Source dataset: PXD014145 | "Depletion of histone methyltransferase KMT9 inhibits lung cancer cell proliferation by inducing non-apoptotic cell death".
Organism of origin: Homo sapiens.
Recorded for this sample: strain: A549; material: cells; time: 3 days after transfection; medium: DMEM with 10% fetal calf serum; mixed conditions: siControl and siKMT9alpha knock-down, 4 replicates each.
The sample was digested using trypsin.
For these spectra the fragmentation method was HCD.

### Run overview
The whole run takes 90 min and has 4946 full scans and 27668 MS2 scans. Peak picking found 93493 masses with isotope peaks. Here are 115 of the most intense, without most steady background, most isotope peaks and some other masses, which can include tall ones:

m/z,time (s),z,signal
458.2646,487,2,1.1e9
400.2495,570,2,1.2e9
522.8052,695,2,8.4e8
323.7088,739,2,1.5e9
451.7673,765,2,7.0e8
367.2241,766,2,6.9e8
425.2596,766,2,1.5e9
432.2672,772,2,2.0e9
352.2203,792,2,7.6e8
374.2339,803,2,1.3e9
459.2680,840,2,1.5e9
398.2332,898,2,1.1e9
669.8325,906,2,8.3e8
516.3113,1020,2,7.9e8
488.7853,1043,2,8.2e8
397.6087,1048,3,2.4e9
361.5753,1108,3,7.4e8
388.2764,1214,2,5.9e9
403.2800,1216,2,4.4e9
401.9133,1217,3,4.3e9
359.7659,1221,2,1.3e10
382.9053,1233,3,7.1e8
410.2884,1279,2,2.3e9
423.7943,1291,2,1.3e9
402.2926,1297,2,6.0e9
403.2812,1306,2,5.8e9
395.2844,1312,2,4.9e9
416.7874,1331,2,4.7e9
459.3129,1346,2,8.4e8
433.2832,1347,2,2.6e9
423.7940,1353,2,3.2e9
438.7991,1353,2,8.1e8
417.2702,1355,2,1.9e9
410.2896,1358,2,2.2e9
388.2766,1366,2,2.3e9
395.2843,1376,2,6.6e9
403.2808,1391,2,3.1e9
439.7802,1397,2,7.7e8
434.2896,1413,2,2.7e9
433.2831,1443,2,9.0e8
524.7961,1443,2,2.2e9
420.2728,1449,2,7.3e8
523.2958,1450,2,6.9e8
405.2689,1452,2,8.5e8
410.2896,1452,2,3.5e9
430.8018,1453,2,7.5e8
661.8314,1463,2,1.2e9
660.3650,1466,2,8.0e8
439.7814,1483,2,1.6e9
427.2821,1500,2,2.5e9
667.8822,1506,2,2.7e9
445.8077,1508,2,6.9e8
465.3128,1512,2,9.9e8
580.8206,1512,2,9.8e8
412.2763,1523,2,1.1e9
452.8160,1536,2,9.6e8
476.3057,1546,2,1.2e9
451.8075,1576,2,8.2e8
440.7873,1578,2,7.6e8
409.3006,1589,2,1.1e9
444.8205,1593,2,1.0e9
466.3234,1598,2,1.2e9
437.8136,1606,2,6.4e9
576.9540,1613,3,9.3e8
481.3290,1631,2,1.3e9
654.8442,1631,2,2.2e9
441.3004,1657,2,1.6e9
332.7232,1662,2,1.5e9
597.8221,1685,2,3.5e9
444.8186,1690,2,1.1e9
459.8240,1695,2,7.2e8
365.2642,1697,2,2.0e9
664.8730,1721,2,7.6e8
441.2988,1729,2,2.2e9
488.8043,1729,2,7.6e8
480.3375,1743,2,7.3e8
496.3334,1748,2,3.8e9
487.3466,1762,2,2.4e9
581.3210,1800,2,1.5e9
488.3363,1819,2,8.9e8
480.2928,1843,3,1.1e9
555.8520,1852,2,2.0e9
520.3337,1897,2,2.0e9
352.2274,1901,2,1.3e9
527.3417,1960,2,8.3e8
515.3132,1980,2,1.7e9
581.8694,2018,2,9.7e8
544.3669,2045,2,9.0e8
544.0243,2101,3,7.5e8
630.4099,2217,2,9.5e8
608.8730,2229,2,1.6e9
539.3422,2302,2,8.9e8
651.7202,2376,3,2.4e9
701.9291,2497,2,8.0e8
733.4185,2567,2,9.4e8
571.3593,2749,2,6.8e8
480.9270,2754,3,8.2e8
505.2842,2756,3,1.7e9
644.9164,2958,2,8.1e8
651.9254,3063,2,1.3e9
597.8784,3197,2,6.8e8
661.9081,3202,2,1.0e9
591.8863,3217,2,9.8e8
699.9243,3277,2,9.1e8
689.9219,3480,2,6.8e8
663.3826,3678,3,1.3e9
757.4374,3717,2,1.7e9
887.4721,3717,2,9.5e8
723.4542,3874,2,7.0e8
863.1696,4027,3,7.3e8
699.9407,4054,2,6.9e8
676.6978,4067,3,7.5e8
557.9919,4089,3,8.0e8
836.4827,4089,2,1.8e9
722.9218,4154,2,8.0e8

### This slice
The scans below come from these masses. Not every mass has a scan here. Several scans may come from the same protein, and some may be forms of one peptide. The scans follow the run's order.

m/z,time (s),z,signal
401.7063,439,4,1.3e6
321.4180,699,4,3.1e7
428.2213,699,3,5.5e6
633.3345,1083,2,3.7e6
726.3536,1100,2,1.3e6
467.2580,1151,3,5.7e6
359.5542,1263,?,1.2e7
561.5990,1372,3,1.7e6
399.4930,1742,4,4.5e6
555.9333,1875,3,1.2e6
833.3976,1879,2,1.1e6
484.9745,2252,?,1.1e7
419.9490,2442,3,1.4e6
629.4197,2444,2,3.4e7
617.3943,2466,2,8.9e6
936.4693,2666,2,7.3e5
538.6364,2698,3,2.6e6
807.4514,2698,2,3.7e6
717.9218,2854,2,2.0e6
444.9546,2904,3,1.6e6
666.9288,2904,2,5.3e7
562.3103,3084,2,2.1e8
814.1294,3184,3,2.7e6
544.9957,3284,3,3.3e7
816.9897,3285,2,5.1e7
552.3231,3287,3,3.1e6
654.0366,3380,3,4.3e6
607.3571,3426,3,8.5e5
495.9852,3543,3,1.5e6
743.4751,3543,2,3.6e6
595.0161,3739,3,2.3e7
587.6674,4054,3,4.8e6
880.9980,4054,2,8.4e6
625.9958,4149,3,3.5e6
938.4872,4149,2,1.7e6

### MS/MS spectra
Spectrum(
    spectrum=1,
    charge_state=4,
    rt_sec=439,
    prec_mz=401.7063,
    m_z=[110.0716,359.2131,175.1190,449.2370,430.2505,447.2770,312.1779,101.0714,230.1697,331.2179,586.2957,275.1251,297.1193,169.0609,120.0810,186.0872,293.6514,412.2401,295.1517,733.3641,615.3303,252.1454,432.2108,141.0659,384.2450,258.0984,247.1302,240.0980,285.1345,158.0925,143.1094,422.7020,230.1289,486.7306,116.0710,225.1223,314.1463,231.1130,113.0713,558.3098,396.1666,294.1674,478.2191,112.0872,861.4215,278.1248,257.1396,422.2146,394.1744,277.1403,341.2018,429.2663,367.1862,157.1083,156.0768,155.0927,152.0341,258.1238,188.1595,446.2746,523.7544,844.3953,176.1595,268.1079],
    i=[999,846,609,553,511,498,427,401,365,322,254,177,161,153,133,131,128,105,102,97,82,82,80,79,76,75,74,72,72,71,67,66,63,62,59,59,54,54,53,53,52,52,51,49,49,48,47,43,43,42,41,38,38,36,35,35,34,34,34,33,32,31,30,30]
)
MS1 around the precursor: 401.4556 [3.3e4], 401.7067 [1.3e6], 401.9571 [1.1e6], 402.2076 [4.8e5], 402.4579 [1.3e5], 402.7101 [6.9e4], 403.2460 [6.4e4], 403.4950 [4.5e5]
Rank 1: [+229.1629]-EAQGQQFHHHR (0.99)
From: Protein FAM83G (FAM83G, A6ND36)
Fragment assignments:
101.07,immonium Q
110.07,immonium H
112.09,immonium R-NH3
120.08,immonium F
157.11,y1-H2O
158.09,y1-NH3
175.12,y1
186.09,int(QG)
225.12,y3 2+
230.17,intact tag
247.13,int(HH-CO)
257.14,int(FH-CO)
275.13,int(HH)
285.13,int(FH)
293.65,y4 2+
294.17,y2-H2O
295.15,y2-NH3
312.18,y2
314.15,int(QGQ)
331.22,a1
359.21,b1
367.19,y5 2+
412.24,b2-H2O
422.70,y6-NH3 2+
430.25,b2
432.21,y3-NH3
449.24,y3
486.73,y7-NH3 2+
523.75,y8 2+
558.31,b3
586.30,y4
615.33,b4
733.36,y5
844.40,y6-NH3
861.42,y6

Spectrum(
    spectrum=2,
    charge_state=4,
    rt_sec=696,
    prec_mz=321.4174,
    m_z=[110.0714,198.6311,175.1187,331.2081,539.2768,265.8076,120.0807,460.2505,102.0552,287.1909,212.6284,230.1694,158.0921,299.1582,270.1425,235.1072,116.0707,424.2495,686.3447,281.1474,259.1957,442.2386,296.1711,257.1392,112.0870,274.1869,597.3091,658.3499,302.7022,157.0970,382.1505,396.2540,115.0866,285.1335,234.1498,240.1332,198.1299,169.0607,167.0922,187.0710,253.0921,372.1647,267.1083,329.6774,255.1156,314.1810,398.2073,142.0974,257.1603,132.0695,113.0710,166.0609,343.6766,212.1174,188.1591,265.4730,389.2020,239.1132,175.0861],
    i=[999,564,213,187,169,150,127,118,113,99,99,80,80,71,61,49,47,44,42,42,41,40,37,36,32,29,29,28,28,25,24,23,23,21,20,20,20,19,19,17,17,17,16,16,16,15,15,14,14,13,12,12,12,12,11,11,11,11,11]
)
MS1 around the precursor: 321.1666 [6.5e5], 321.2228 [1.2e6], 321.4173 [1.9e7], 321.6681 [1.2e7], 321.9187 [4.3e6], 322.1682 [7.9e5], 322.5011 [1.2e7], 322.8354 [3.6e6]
Rank 1: [+229.1629]-GHDFHEGVR (0.99)
From: 3-hydroxyisobutyryl-CoA hydrolase, mitochondrial (HIBCH, Q6NVY1)
Fragment assignments:
102.06,immonium E
110.07,immonium H
112.09,immonium R-NH3
120.08,immonium F
157.10,int(GV)
158.09,y1-NH3
169.06,int(EG-H2O)
175.12,y1
187.07,int(EG)
212.63,b2 2+
230.17,intact tag
239.11,int(HE-CO)
253.09,int(HD)
257.14,int(FH-CO)
257.16,y2-NH3
259.20,a1
267.11,int(HE)
270.14,b3 2+
274.19,y2
285.13,int(FH)
287.19,b1
299.16,y5 2+
314.18,y3-NH3
331.21,y3
343.68,b4 2+
396.25,a2
424.25,b2
442.24,y4-H2O
460.25,y4
539.28,b3
597.31,y5
658.35,a4
686.34,b4

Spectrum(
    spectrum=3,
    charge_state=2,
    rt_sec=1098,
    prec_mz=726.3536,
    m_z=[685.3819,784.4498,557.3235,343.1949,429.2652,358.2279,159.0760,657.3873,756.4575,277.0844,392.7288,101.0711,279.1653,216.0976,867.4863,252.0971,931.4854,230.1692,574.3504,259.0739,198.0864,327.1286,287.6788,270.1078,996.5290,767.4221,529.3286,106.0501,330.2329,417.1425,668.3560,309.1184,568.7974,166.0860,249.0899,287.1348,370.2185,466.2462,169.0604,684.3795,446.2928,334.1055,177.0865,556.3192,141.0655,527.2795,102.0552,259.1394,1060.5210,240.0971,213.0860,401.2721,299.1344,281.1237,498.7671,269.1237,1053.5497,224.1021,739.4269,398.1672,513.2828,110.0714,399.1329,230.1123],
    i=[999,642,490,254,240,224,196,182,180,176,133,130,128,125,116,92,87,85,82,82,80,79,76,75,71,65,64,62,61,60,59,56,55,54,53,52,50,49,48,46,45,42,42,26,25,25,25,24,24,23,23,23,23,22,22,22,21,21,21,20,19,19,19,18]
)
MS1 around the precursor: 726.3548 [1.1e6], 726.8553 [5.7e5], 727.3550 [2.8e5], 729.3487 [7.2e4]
Rank 1: [+229.1629]-QAQQVM[+15.9949]EGTGAS (0.99)
From: CCR4-NOT transcription complex subunit 1 (CNOT1, A5YKK6)
Fragment assignments:
101.07,immonium Q
102.06,immonium E
106.05,y1
159.08,y2-H2O
177.09,y2
216.10,y3-H2O
230.11,int(TGA)
230.17,intact tag
249.09,int(M[+15.9949]E-CO)
259.07,int(M[+15.9949]E-H2O)
277.08,int(M[+15.9949]E)
287.13,int(GTGA)
330.23,a1
334.11,int(M[+15.9949]EG)
358.23,b1
401.27,a2
429.27,b2
529.33,a3
557.32,b3
657.39,a4
668.36,b4-NH3
685.38,b4
756.46,a5
767.42,b5-NH3
784.45,b5
867.49,b6-CH4SO
931.49,b6
996.53,b7-CH4SO
1053.55,b8-CH4SO
1060.52,b7

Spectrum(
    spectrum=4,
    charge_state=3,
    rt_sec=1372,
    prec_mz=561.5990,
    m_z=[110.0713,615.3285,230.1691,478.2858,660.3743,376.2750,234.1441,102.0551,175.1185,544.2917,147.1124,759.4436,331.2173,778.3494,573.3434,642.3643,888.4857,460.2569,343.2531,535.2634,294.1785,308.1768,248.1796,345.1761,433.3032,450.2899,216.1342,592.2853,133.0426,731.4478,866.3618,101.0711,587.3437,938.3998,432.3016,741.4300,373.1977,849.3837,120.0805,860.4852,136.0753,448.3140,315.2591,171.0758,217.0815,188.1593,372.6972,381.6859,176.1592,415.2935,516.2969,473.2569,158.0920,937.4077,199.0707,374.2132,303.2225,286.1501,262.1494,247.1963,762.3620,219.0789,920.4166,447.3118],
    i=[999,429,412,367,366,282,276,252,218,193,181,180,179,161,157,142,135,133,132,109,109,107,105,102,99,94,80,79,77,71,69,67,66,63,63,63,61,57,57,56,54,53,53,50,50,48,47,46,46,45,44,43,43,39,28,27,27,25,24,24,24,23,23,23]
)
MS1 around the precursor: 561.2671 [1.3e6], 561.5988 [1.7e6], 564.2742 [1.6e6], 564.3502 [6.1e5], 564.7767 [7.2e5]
Rank 1: [+229.1629]-EGGAAM[+15.9949]AAGESMAQR at M+1 (0.99)
From: Oligoribonuclease, mitochondrial (REXO2, Q9Y3B8)
Fragment assignments:
101.07,immonium Q
102.06,immonium E
158.09,y1-NH3
175.12,y1
230.17,intact tag
286.15,y2-NH3
331.22,a1
374.21,y3
473.26,b3
516.30,a4
544.29,b4
592.29,y5
615.33,b5
762.36,b6
778.35,y7
849.38,y8
920.42,y9

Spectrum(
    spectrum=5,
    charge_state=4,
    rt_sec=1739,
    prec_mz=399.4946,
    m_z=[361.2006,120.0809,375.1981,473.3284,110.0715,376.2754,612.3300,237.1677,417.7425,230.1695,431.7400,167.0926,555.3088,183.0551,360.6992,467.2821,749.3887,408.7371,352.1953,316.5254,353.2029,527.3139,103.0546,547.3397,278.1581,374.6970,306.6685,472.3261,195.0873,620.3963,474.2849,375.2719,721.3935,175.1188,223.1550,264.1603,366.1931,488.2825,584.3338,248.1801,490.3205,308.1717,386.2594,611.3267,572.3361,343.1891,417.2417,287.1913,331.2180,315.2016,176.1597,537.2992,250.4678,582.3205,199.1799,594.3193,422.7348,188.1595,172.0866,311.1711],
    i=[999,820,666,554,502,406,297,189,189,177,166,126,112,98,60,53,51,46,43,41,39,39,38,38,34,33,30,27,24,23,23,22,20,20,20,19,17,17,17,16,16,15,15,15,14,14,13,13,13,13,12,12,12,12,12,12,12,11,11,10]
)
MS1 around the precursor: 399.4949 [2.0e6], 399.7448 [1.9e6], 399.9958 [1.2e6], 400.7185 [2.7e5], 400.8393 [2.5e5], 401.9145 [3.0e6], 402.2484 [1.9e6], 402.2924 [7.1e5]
Rank 1: [+229.1629]-TSHGHLIFPK[+229.1629] (0.90)
From: Integrin alpha-2 (ITGA2, P17301)
Fragment assignments:
110.07,immonium H
120.08,immonium F
167.09,int(HG-CO)
195.09,int(HG)
230.17,intact tag
237.17,y2 2+
250.47,b5 3+
278.16,b3 2+
306.67,b4 2+
308.17,int(GHL)
331.22,b1
366.19,b5-H2O 2+
375.20,b5 2+
376.28,y1
422.73,b6-H2O 2+
431.74,b6 2+
473.33,y2
488.28,b7 2+
527.31,a3
537.30,b3-H2O
555.31,b3
584.33,a4
594.32,b4-H2O
612.33,b4
620.40,y3
721.39,a5
749.39,b5

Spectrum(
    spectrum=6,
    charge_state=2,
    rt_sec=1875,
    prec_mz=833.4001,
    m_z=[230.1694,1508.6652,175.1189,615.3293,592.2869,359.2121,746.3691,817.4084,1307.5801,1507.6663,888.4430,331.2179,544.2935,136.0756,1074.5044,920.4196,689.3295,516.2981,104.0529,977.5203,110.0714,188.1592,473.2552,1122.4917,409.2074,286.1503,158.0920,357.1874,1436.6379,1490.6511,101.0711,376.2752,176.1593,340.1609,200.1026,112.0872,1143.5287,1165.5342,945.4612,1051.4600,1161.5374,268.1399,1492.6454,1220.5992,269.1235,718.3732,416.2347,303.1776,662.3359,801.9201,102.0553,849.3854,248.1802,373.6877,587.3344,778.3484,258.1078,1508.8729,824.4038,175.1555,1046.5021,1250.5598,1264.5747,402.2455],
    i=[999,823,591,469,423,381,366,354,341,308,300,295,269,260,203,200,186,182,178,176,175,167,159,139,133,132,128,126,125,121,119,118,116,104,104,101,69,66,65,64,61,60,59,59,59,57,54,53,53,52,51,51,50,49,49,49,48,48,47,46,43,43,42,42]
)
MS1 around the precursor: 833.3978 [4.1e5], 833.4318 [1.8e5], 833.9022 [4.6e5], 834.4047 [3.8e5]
Rank 1: [+229.1629]-EGGAAMAAGESMAQR (0.99)
From: Oligoribonuclease, mitochondrial (REXO2, Q9Y3B8)
Fragment assignments:
101.07,immonium Q
102.06,immonium E
104.05,immonium M
112.09,immonium R-NH3
158.09,y1-NH3
175.12,y1
200.10,int(AQ)
230.17,intact tag
258.11,int(AGE)
286.15,y2-NH3
303.18,y2
331.22,a1
357.19,y3-NH3
359.21,b1
416.23,b2
473.26,b3
516.30,a4
544.29,b4
587.33,a5
592.29,y5
615.33,b5
718.37,a6
746.37,b6
778.35,y7
817.41,b7
849.39,y8
888.44,b8
920.42,y9
945.46,b9
1051.46,y10
1074.50,b10
1122.49,y11
1143.53,b11-H2O
1161.54,b11
1250.56,y13
1307.58,y14

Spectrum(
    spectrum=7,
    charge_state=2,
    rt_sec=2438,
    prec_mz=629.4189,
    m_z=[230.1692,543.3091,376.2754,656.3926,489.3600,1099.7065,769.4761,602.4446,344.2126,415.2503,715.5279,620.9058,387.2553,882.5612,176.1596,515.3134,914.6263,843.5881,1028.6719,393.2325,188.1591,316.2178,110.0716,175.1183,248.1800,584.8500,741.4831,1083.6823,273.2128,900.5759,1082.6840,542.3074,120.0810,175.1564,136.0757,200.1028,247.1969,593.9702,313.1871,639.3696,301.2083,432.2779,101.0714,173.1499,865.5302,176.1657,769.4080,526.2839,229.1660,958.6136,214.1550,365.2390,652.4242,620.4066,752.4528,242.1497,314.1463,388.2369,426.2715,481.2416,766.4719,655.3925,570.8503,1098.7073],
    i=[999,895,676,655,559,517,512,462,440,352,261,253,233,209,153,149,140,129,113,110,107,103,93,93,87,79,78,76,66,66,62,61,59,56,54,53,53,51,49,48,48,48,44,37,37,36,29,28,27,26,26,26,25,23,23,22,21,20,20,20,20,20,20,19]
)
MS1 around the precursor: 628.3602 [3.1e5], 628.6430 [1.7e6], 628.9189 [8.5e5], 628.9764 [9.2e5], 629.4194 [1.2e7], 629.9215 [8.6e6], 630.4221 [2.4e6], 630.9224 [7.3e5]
Rank 1: [+229.1629]-NAQIILK[+229.1629] (0.99)
From: Integrin alpha-2 (ITGA2, P17301)
Fragment assignments:
101.07,immonium Q
200.10,int(AQ)
214.16,int(QI-CO)
230.17,intact tag
242.15,int(QI)
313.19,int(AQI)
316.22,a1
344.21,b1
376.28,y1
387.26,a2
415.25,b2
426.27,int(AQII)
489.36,y2
515.31,a3
526.28,b3-NH3
543.31,b3
602.44,y3
620.91,precursor-NH3 2+
639.37,b4-NH3
656.39,b4
715.53,y4
741.48,a5
752.45,b5-NH3
769.48,b5
843.59,y5
865.53,b6-NH3
882.56,b6
914.63,y6

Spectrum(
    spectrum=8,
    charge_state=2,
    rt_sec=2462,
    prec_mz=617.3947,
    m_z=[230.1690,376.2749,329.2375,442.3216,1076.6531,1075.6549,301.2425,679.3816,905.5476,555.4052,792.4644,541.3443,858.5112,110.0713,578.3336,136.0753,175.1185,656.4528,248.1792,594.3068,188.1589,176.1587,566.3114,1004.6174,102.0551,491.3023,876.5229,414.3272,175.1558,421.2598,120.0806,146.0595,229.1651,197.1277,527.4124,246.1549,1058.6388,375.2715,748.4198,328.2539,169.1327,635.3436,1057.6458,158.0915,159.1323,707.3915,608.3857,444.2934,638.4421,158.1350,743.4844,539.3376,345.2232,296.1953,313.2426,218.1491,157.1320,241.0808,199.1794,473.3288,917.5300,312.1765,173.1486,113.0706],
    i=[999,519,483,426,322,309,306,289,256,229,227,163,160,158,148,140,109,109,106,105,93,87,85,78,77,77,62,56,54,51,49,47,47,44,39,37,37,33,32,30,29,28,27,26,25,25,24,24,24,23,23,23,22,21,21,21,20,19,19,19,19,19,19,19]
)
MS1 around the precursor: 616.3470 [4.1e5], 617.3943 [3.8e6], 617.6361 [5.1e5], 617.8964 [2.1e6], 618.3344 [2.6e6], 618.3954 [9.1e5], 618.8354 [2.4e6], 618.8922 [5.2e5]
Rank 1: [+229.1629]-VLLTSDK[+229.1629] (0.99)
From: CCR4-NOT transcription complex subunit 1 (CNOT1, A5YKK6)
Fragment assignments:
230.17,intact tag
301.24,a1
329.24,b1
376.27,y1
414.33,a2
442.32,b2
491.30,y2
527.41,a3
555.41,b3
578.33,y3
608.39,precursor-H2O 2+
638.44,b4-H2O
656.45,b4
679.38,y4
743.48,b5
792.46,y5
858.51,b6
905.55,y6

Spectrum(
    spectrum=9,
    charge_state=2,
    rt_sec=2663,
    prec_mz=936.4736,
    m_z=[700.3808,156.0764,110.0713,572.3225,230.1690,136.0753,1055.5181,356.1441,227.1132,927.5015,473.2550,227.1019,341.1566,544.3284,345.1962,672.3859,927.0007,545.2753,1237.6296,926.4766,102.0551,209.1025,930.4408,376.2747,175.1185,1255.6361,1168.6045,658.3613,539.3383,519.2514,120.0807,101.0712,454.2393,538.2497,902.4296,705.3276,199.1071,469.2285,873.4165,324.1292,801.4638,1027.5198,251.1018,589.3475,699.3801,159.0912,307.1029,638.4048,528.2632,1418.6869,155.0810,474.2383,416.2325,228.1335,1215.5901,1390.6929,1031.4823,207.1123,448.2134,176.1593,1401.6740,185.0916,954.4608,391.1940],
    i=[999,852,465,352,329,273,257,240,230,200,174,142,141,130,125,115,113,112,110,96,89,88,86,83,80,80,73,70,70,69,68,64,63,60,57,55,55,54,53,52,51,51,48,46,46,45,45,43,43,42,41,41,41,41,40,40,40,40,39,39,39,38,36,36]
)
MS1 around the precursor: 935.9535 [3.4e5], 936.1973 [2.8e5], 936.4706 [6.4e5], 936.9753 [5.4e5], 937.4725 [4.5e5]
Rank 1: unidentified

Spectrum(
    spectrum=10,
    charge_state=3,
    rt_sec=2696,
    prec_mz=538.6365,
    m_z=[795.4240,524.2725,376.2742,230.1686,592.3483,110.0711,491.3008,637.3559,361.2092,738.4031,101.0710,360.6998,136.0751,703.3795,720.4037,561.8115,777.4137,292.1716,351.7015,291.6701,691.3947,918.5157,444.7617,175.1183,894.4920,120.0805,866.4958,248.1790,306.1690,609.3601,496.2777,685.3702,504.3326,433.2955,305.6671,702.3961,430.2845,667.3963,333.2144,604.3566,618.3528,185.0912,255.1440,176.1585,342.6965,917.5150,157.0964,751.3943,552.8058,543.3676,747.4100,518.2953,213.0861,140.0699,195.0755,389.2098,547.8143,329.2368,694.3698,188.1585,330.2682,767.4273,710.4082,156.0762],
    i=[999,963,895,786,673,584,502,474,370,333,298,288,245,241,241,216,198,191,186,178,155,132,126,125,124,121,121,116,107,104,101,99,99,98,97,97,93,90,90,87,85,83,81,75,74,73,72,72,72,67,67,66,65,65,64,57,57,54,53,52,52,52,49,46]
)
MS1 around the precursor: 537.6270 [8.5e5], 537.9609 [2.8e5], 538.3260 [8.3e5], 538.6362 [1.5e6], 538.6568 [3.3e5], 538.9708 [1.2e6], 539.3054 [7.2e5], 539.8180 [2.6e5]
Rank 1: [+229.1629]-MYLTGVQTDK[+229.1629] (0.99)
From: Integrin alpha-2 (ITGA2, P17301)
Fragment assignments:
101.07,immonium Q
136.08,immonium Y
157.10,int(GV)
230.17,intact tag
333.21,a1
351.70,y4-H2O 2+
361.21,b1
376.27,y1
491.30,y2
496.28,a2
524.27,b2
592.35,y3
609.36,a3
637.36,b3
702.40,y4-H2O
703.38,y4-NH3
710.41,a4
720.40,y4
738.40,b4
767.43,a5
777.41,b5-H2O
795.42,b5
866.50,a6
894.49,b6

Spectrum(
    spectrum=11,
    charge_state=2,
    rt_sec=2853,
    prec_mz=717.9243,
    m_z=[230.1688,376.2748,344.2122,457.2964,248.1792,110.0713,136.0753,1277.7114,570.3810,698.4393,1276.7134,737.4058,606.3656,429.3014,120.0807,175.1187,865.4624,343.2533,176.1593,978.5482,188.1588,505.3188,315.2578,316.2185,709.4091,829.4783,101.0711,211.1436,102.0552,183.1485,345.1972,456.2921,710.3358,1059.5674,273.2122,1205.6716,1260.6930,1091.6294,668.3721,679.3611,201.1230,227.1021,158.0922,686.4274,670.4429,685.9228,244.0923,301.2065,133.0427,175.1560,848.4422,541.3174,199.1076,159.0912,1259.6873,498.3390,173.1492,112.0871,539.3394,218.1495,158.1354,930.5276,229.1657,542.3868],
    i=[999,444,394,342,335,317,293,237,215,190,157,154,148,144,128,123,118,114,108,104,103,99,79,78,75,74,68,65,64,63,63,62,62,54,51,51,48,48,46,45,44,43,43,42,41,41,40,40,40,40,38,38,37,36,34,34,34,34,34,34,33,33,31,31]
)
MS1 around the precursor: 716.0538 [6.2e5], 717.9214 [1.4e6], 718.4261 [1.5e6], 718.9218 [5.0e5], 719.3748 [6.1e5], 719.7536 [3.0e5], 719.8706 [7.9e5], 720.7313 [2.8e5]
Rank 1: [+229.1629]-NLLQMTEK[+229.1629] (0.99)
From: Neurofibromin (NF1, P21359)
Fragment assignments:
101.07,immonium Q
102.06,immonium E
230.17,intact tag
316.22,a1
344.21,b1
376.27,y1
429.30,a2
457.30,b2
505.32,y2
542.39,a3
570.38,b3
606.37,y3
670.44,a4
698.44,b4
709.41,precursor-NH3 2+
737.41,y4
829.48,b5
848.44,y5-NH3
865.46,y5
930.53,b6
978.55,y6
1059.57,b7
1091.63,y7

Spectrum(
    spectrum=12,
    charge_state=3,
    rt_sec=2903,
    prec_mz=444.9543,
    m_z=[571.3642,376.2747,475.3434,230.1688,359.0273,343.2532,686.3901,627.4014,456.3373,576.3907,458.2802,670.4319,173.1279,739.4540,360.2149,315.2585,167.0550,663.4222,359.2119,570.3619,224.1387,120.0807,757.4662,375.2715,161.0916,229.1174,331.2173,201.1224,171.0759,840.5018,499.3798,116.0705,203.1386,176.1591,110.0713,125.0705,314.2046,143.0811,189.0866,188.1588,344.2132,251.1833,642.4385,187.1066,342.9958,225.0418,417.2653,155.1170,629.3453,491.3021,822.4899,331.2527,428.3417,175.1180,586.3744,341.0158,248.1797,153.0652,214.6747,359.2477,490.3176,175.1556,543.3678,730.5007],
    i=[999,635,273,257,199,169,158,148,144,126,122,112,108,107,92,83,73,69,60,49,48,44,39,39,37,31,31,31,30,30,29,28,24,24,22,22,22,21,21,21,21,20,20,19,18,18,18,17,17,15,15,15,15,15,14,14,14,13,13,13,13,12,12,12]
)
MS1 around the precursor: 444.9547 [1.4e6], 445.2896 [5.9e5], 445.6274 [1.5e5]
Rank 1: [+229.1629]-IIDVSTVK[+229.1629] (0.99)
From: Oligoribonuclease, mitochondrial (REXO2, Q9Y3B8)
Fragment assignments:
161.09,int(ST-CO)
171.08,int(ST-H2O)
173.13,int(TV-CO)
187.11,int(VS)
189.09,int(ST)
201.12,int(TV)
229.12,int(ID)
230.17,intact tag
315.26,a1
343.25,b1
359.25,y1-NH3
376.27,y1
428.34,a2
456.34,b2
475.34,y2
543.37,a3
571.36,b3
576.39,y3
642.44,a4
663.42,y4
670.43,b4
739.45,b5-H2O
757.47,b5
840.50,b6-H2O

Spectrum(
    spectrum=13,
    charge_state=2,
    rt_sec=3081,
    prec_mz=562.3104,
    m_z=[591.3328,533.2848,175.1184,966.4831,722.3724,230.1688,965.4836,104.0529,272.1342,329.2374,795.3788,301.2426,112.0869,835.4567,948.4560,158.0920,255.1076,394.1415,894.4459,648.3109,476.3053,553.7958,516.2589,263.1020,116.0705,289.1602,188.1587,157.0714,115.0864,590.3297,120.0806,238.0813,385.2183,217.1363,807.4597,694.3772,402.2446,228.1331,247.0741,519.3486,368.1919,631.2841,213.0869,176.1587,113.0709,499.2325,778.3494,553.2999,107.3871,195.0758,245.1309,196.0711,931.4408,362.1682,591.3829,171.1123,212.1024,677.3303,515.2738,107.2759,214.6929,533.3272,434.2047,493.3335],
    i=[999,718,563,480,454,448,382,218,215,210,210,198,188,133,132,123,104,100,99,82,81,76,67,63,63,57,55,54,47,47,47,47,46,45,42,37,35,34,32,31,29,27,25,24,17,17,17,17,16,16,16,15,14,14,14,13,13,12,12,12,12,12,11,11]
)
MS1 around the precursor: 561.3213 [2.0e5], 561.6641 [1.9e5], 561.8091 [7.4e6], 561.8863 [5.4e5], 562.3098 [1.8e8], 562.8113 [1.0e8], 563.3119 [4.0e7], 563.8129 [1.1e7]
Rank 1: [+229.1629]-VFDMLNR (0.99)
From: Eukaryotic initiation factor 4A-I (EIF4A1, P60842) (or a close relative)
Fragment assignments:
104.05,immonium M
112.09,immonium R-NH3
120.08,immonium F
158.09,y1-NH3
175.12,y1
217.14,int(ML-CO)
228.13,int(LN)
230.17,intact tag
245.13,int(ML)
247.07,int(DM)
263.10,int(FD)
272.13,y2-NH3
289.16,y2
301.24,a1
329.24,b1
385.22,y3-NH3
394.14,int(FDM)
402.24,y3
476.31,b2
515.27,y4-H2O
516.26,y4-NH3
533.28,y4
553.30,precursor-H2O 2+
553.80,precursor-NH3 2+
591.33,b3
631.28,y5-NH3
648.31,y5
694.38,a4
722.37,b4
778.35,y6-NH3
795.38,y6
807.46,a5
835.46,b5

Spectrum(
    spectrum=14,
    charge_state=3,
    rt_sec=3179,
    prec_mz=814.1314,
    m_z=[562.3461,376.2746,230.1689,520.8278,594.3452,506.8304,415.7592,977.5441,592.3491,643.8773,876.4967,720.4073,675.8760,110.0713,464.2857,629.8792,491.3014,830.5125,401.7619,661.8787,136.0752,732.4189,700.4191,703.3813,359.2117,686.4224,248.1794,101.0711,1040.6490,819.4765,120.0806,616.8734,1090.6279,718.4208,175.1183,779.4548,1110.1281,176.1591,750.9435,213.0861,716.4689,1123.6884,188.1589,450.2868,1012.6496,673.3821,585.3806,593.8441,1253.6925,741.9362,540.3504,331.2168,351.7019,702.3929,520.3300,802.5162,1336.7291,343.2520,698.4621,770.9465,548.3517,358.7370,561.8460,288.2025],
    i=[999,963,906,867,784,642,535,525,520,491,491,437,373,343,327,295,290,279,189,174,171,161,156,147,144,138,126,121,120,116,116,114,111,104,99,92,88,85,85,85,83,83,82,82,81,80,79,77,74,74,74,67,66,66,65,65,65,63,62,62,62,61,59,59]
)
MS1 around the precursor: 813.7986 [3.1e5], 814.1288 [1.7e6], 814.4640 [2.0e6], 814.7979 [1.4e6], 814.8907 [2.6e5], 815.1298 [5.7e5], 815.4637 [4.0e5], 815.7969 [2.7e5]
Relative to scan 10, this peptide measures about 826.48 Da heavier. Shared peaks include that scan's y1, y2, y3 and y4.
Rank 1: [+229.1629]-EK[+229.1629]NPLM[+15.9949]YLTGVQTDK[+229.1629] (0.99)
From: Integrin alpha-2 (ITGA2, P17301)
Fragment assignments:
101.07,immonium Q
136.08,immonium Y
230.17,intact tag
331.22,a1
351.70,y4-H2O 2+
358.74,b2 2+
359.21,b1
376.27,y1
415.76,b3 2+
464.29,b4 2+
491.30,y2
520.83,b5 2+
592.35,y3
594.35,b6 2+
675.88,b7 2+
698.46,b2-H2O
702.39,y4-H2O
703.38,y4-NH3
716.47,b2
720.41,y4
732.42,b8 2+
802.52,a3
819.48,y5
830.51,b3
876.50,y6
977.54,y7
1012.65,a5
1040.65,b5
1090.63,y8
1123.69,b6-CH4SO
1253.69,y9
1336.73,y10-CH4SO

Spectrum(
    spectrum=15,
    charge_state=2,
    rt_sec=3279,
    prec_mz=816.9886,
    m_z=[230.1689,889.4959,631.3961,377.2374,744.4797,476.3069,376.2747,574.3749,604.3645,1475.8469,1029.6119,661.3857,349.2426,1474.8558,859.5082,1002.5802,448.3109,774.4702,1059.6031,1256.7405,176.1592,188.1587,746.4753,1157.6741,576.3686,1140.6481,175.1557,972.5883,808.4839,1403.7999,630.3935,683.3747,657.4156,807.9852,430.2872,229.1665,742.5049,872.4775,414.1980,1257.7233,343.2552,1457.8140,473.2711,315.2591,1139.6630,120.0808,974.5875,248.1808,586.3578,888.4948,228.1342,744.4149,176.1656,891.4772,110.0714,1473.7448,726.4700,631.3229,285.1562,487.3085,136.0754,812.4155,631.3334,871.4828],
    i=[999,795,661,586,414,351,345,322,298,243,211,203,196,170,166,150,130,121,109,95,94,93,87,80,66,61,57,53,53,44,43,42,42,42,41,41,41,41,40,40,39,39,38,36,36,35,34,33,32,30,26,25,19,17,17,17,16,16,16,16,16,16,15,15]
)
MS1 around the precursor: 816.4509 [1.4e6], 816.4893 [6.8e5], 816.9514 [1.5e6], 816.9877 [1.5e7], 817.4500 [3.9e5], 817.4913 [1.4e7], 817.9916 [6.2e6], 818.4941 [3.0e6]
Rank 1: [+229.1629]-FVQGLDIGPTK[+229.1629] (0.99)
From: Integrin alpha-2 (ITGA2, P17301)
Fragment assignments:
120.08,immonium F
228.13,int(VQ)
230.17,intact tag
285.16,int(VQG)
349.24,a1
376.27,y1
377.24,b1
414.20,int(QGLD)
448.31,a2
476.31,b2
574.37,y3
576.37,a3
586.36,b3-H2O
604.36,b3
631.40,y4
661.39,b4
726.47,y5-H2O
744.48,y5
746.48,a5
774.47,b5
807.99,precursor-H2O 2+
808.48,precursor-H2O 2+ isotope
859.51,y6
871.48,b6-H2O
872.48,b6-NH3
889.50,b6
972.59,y7
974.59,a7
1002.58,b7
1029.61,y8
1059.60,b8
1139.66,y9-H2O
1140.65,y9-NH3
1157.67,y9
1256.74,y10

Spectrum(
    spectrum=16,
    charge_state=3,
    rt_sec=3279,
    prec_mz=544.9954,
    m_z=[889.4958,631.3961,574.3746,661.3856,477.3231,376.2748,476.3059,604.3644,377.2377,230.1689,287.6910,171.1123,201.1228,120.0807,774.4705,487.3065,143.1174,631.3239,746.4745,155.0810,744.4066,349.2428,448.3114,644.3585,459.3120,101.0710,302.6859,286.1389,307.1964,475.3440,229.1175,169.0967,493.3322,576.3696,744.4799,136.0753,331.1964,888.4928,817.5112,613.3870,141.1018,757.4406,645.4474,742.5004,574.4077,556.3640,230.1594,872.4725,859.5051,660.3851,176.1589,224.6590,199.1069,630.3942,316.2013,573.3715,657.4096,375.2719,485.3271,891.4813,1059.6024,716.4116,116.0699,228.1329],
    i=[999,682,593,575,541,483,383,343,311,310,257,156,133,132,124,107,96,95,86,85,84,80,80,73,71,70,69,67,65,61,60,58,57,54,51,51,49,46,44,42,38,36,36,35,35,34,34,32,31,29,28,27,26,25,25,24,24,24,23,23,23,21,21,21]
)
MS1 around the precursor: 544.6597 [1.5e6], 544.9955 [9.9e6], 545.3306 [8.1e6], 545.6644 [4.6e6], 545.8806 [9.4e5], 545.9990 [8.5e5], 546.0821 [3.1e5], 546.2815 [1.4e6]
The same neutral mass as scan 15, at another charge and at about the same time. Shared peaks include scan 15's b5, b6, b8, y1, y3, y4, y5 and y6.
Rank 1: [+229.1629]-FVQGLDIGPTK[+229.1629] (0.99)
From: Integrin alpha-2 (ITGA2, P17301)
Fragment assignments:
101.07,immonium Q
120.08,immonium F
143.12,int(GL-CO)
155.08,int(GP)
171.11,int(GL)
199.11,int(PT)
201.12,int(LD-CO)
228.13,int(VQ)
229.12,int(LD)
230.16,y2-H2O 2+
230.17,intact tag
286.14,int(GLD)
287.69,y3 2+
307.20,y4-H2O 2+
316.20,y4 2+
349.24,a1
376.27,y1
377.24,b1
448.31,a2
459.31,y2-H2O
476.31,b2
477.32,y2
556.36,y3-H2O
574.37,y3
576.37,a3
604.36,b3
613.39,y4-H2O
631.40,y4
644.36,b4-NH3
661.39,b4
744.48,y5
746.47,a5
757.44,b5-NH3
774.47,b5
859.51,y6
872.47,b6-NH3
889.50,b6
1059.60,b8

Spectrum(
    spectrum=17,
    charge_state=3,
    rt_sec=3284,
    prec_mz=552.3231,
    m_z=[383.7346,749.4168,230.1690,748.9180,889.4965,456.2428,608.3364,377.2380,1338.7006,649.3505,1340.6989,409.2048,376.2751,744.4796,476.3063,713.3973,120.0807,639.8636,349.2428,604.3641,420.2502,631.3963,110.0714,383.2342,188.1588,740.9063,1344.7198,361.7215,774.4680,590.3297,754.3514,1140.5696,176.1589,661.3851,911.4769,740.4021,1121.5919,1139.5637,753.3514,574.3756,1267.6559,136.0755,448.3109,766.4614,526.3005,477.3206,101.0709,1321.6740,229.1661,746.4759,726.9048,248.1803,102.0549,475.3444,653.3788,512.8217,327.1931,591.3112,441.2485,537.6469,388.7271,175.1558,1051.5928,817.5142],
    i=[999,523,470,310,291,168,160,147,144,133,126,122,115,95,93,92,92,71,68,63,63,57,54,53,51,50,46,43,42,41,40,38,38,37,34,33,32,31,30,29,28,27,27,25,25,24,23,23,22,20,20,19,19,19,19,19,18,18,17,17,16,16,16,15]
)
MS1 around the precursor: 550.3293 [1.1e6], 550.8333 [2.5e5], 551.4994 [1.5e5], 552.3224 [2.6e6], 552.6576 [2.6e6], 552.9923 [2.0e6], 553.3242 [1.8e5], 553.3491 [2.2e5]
Rank 1: unassigned

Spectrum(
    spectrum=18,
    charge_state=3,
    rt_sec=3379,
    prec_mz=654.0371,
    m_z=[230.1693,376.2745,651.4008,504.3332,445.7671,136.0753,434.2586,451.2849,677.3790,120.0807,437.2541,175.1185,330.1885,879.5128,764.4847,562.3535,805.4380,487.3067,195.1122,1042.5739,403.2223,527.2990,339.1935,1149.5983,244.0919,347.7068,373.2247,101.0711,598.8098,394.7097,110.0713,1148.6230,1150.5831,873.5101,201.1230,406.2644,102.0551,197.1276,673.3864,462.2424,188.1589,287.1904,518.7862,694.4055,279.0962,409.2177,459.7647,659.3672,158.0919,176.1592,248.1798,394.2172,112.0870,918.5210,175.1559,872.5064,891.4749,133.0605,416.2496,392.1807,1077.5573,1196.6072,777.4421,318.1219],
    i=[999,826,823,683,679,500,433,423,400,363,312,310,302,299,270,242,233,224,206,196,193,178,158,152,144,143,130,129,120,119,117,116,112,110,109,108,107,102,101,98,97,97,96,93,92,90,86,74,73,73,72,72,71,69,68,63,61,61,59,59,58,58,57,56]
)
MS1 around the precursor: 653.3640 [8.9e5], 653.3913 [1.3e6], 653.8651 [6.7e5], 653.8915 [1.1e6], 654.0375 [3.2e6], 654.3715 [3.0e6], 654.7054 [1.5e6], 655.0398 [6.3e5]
Rank 1: GFK[+229.1629]DQIYDIFQK[+229.1629] (0.99)
From: Eukaryotic initiation factor 4A-I (EIF4A1, P60842)
Fragment assignments:
101.07,immonium Q
120.08,immonium F
136.08,immonium Y
230.17,intact tag
244.09,int(DQ)
279.10,int(YD)
330.19,b4-H2O 2+
339.19,b4 2+
376.27,y1
392.18,int(IYD)
394.22,b5-H2O 2+
394.71,b5-NH3 2+
403.22,b5 2+
459.76,b6 2+
487.31,y2-NH3
504.33,y2
562.35,b3
598.81,b8 2+
651.40,y3
659.37,b4-H2O
677.38,b4
764.48,y4
777.44,a5
805.44,b5
879.51,y5
918.52,b6
1042.57,y6
1196.61,b8

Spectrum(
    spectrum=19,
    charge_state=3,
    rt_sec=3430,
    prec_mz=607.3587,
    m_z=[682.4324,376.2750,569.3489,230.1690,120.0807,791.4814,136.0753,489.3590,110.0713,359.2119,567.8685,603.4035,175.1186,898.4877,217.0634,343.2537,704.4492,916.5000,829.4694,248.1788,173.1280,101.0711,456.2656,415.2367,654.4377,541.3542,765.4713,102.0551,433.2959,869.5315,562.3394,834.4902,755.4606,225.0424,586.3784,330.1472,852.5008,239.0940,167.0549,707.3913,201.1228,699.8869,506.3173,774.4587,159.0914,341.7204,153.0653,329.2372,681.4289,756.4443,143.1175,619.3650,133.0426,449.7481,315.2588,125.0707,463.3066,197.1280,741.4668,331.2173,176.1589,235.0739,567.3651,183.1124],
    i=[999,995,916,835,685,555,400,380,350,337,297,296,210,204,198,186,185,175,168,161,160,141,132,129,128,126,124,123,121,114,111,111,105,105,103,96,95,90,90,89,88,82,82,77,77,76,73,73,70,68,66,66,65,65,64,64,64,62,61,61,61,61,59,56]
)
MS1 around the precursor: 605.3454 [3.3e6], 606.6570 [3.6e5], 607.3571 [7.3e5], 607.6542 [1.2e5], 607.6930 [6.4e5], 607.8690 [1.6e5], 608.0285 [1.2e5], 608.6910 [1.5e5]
Rank 1: [+229.1629]-EPLLM[+15.9949]SISTNLK[+229.1629] (0.99)
From: CCR4-NOT transcription complex subunit 1 (CNOT1, A5YKK6)
Fragment assignments:
102.06,immonium E
173.13,int(SI-CO)
183.11,int(SI-H2O)
201.12,int(SI)
217.06,int(M[+15.9949]S-H2O)
230.17,intact tag
235.07,int(M[+15.9949]S)
331.22,a1
359.21,b1
376.28,y1
456.27,b2
489.36,y2
541.35,a3
569.35,b3
586.38,y3-NH3
603.40,y3
654.44,a4
682.43,b4
704.45,y4
765.47,b5-CH4SO
774.46,y5-NH3
791.48,y5
829.47,b5
852.50,b6-CH4SO
898.49,b6-H2O
916.50,b6

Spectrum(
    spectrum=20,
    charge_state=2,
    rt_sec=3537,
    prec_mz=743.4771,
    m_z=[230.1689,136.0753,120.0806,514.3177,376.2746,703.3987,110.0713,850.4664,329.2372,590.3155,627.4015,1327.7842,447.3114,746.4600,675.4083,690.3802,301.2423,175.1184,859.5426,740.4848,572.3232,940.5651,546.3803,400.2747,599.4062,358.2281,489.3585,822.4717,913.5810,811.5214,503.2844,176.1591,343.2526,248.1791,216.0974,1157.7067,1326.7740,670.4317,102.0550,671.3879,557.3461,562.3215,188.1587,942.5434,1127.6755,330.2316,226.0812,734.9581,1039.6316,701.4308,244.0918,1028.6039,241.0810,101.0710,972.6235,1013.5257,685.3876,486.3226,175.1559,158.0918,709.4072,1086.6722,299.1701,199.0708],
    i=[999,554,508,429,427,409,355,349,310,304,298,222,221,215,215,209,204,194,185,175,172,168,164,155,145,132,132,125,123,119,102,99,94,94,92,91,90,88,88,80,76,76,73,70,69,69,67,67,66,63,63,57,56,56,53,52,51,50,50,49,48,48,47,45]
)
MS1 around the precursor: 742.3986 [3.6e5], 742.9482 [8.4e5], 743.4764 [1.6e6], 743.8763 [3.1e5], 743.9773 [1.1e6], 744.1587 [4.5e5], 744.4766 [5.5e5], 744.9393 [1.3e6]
Rank 1: [+229.1629]-VANIIAEVAK[+229.1629] (0.99)
From: Rap1 GTPase-GDP dissociation stimulator 1 (RAP1GDS1, P52306)
Fragment assignments:
102.06,immonium E
230.17,intact tag
299.17,int(ANI)
301.24,a1
329.24,b1
376.27,y1
400.27,b2
447.31,y2
486.32,a3
514.32,b3
546.38,y3
599.41,a4
627.40,b4
734.96,precursor-NH3 2+
740.48,b5
746.46,y5
811.52,b6
859.54,y6
940.57,b7
972.62,y7
1039.63,b8
1086.67,y8
1157.71,y9

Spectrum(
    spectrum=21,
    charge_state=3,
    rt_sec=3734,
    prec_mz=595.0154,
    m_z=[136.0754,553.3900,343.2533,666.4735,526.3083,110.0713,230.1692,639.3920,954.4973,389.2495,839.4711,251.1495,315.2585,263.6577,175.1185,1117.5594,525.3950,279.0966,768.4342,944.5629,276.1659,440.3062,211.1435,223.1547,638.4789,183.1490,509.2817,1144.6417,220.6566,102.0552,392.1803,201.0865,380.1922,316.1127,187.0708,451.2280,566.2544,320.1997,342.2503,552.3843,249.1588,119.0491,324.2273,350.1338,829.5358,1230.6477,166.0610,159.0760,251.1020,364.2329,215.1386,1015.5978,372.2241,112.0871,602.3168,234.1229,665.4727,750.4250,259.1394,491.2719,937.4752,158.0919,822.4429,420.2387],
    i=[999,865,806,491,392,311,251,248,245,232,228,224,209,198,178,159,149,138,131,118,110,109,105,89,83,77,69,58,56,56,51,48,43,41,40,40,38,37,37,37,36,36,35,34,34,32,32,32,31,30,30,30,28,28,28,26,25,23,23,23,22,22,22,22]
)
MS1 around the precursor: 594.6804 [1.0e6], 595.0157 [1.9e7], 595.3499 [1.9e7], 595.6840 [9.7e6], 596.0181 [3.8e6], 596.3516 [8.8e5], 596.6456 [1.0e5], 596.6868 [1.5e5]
Rank 1: [+229.1629]-IPLLYDAEIHLTR (0.99)
From: Integrin alpha-2 (ITGA2, P17301)
Fragment assignments:
102.06,immonium E
110.07,immonium H
112.09,immonium R-NH3
136.08,immonium Y
158.09,y1-NH3
159.08,int(DA-CO)
175.12,y1
183.15,int(PL-CO)
187.07,int(DA)
201.09,int(AE)
211.14,int(PL)
215.14,int(LT)
223.15,int(IH-CO)
230.17,intact tag
251.10,int(YD-CO)
251.15,int(IH)
259.14,y2-NH3
263.66,y4 2+
276.17,y2
279.10,int(YD)
315.26,a1
316.11,int(DAE)
320.20,y5 2+
324.23,int(PLL)
343.25,b1
350.13,int(YDA)
364.23,int(IHL)
372.22,y3-NH3
380.19,int(EIH)
389.25,y3
392.18,int(LYD)
420.24,y7 2+
440.31,b2
451.23,int(AEIH)
509.28,y4-NH3
525.40,a3
526.31,y4
553.39,b3
602.32,int(PLLYD)
638.48,a4
639.39,y5
666.47,b4
750.43,y6-H2O
768.43,y6
822.44,y7-NH3
829.54,b5
839.47,y7
937.48,y8-NH3
944.56,b6
954.50,y8
1015.60,b7
1117.56,y9
1144.64,b8
1230.65,y10

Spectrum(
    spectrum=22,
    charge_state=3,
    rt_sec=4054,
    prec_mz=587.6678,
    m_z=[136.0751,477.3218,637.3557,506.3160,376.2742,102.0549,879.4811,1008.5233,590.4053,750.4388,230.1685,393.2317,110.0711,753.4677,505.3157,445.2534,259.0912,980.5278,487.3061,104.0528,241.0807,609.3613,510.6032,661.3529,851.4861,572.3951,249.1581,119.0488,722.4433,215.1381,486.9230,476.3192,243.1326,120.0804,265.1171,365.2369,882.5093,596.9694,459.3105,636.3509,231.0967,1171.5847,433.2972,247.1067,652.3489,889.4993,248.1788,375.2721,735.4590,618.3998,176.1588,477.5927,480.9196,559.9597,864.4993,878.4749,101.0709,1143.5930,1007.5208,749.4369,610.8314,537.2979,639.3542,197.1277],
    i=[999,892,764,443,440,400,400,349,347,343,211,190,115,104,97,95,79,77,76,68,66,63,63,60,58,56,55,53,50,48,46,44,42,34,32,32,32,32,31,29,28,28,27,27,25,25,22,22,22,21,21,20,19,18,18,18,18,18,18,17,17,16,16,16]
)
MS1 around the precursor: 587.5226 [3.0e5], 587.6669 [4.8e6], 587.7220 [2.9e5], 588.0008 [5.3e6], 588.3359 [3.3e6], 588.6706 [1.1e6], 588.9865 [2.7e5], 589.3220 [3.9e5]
Rank 1: [+229.1629]-YLMIEEYLTK[+229.1629] (0.99)
From: BAG family molecular chaperone regulator 3 (BAG3, O95817)
Fragment assignments:
102.05,immonium E
104.05,immonium M
136.08,immonium Y
197.13,int(LT-H2O)
215.14,int(LT)
230.17,intact tag
231.10,int(EE-CO)
241.08,int(EE-H2O)
243.13,int(IE)
259.09,int(EE)
365.24,a1
376.27,y1
393.23,b1
459.31,y2-H2O
477.32,y2
506.32,b2
572.40,y3-H2O
590.41,y3
609.36,a3
637.36,b3
722.44,a4
735.46,y4-H2O
750.44,b4
753.47,y4
851.49,a5
864.50,y5-H2O
879.48,b5
882.51,y5
980.53,a6
1008.52,b6
1143.59,a7
1171.58,b7

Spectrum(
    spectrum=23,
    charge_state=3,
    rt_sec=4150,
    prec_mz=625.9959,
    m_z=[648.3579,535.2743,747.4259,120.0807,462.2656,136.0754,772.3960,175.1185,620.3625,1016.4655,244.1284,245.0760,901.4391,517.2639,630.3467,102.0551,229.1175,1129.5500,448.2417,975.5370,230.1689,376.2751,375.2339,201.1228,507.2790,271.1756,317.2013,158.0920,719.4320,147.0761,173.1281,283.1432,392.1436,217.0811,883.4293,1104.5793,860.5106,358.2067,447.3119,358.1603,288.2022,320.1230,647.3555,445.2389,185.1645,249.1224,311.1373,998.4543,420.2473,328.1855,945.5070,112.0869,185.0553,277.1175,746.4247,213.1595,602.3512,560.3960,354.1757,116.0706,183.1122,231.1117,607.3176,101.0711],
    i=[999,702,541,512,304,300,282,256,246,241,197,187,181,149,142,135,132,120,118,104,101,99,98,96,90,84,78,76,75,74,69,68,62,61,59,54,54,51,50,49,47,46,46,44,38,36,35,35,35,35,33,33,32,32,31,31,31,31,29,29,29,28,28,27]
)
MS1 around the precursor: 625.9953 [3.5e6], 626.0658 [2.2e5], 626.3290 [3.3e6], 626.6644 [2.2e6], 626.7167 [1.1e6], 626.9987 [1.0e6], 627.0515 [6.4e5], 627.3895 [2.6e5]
Rank 1: [+229.1629]-SMSLVLDEFYSSLR (0.99)
From: GPN-loop GTPase 1 (GPN1, Q9HCN4)
Fragment assignments:
102.06,immonium E
112.09,immonium R-NH3
120.08,immonium F
136.08,immonium Y
158.09,y1-NH3
173.13,int(SL-CO)
175.12,y1
183.11,int(SL-H2O)
185.16,int(LV-CO)
201.12,int(SL)
213.16,int(LV)
217.08,int(DE-CO)
229.12,int(LD)
230.17,intact tag
245.08,int(DE)
249.12,int(EF-CO)
271.18,y2-NH3
277.12,int(EF)
283.14,int(FY-CO)
288.20,y2
311.14,int(FY)
317.20,b1
328.19,int(VLD)
358.16,int(LDE)
358.21,y3-NH3
375.23,y3
392.14,int(DEF)
420.25,a2
445.24,y4-NH3
448.24,b2
462.27,y4
507.28,a3
517.26,b3-H2O
535.27,b3
607.32,y5-H2O
620.36,a4
630.35,b4-H2O
648.36,b4
719.43,a5
747.43,b5
772.40,y6
860.51,b6
883.43,y7-H2O
901.44,y7
975.54,b7
998.45,y8-H2O
1016.47,y8
1104.58,b8
1129.55,y9

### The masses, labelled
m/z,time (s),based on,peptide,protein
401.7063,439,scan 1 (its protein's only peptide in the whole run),[+229.1629]-EAQGQQFHHHR,FAM83G (rests on one peptide)
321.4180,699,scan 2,[+229.1629]-GHDFHEGVR,HIBCH
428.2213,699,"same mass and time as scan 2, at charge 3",[+229.1629]-GHDFHEGVR,HIBCH
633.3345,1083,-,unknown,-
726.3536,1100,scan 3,[+229.1629]-QAQQVM[+15.9949]EGTGAS,CNOT1
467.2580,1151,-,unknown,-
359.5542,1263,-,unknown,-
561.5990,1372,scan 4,[+229.1629]-EGGAAM[+15.9949]AAGESMAQR at M+1,REXO2
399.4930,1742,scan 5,[+229.1629]-TSHGHLIFPK[+229.1629],ITGA2
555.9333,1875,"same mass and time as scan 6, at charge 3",[+229.1629]-EGGAAMAAGESMAQR,REXO2
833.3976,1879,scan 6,[+229.1629]-EGGAAMAAGESMAQR,REXO2
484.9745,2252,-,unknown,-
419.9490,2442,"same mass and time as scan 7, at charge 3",[+229.1629]-NAQIILK[+229.1629],ITGA2
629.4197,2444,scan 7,[+229.1629]-NAQIILK[+229.1629],ITGA2
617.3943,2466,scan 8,[+229.1629]-VLLTSDK[+229.1629],CNOT1
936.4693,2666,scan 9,unknown,-
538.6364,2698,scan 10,[+229.1629]-MYLTGVQTDK[+229.1629],ITGA2
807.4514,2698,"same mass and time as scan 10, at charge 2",[+229.1629]-MYLTGVQTDK[+229.1629],ITGA2
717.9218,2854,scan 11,[+229.1629]-NLLQMTEK[+229.1629],NF1
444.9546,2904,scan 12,[+229.1629]-IIDVSTVK[+229.1629],REXO2
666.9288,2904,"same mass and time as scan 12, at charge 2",[+229.1629]-IIDVSTVK[+229.1629],REXO2
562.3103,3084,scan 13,[+229.1629]-VFDMLNR,EIF4A1 (or a close relative)
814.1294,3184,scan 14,[+229.1629]-EK[+229.1629]NPLM[+15.9949]YLTGVQTDK[+229.1629],ITGA2
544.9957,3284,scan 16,[+229.1629]-FVQGLDIGPTK[+229.1629],ITGA2
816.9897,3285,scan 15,[+229.1629]-FVQGLDIGPTK[+229.1629],ITGA2
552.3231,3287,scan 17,unknown,-
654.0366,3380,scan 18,GFK[+229.1629]DQIYDIFQK[+229.1629],EIF4A1
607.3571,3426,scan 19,[+229.1629]-EPLLM[+15.9949]SISTNLK[+229.1629],CNOT1
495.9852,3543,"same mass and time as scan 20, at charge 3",[+229.1629]-VANIIAEVAK[+229.1629],RAP1GDS1
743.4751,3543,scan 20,[+229.1629]-VANIIAEVAK[+229.1629],RAP1GDS1
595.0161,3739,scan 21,[+229.1629]-IPLLYDAEIHLTR,ITGA2
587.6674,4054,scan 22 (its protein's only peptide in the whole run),[+229.1629]-YLMIEEYLTK[+229.1629],BAG3 (rests on one peptide)
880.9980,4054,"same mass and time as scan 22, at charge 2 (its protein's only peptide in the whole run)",[+229.1629]-YLMIEEYLTK[+229.1629],BAG3 (rests on one peptide)
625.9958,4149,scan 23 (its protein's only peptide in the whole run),[+229.1629]-SMSLVLDEFYSSLR,GPN1 (rests on one peptide)
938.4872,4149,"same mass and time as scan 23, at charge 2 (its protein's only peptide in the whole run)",[+229.1629]-SMSLVLDEFYSSLR,GPN1 (rests on one peptide)

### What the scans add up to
- Scans 3, 8 and 19: 3 peptides of CCR4-NOT transcription complex subunit 1 (CNOT1, A5YKK6). These scans cover residues 1175-1181, 1459-1470 and 2365-2376 of its 2376 residues.
- Scans 4, 6 and 12: 2 peptides of Oligoribonuclease, mitochondrial (REXO2, Q9Y3B8). These scans cover residues 28-42 and 166-173 of its 237 residues.
- Scans 5, 7, 10, 14, 15, 16 and 21: 6 peptides of Integrin alpha-2 (ITGA2, P17301). These scans cover residues 198-208, 412-421, 672-678, 930-942 and 999-1013 of its 1181 residues.
- Scans 13 and 18: 2 peptides of Eukaryotic initiation factor 4A-I (EIF4A1, P60842). These scans cover residues 162-168 and 191-202 of its 406 residues. 1 of the peptides could also come from a close relative.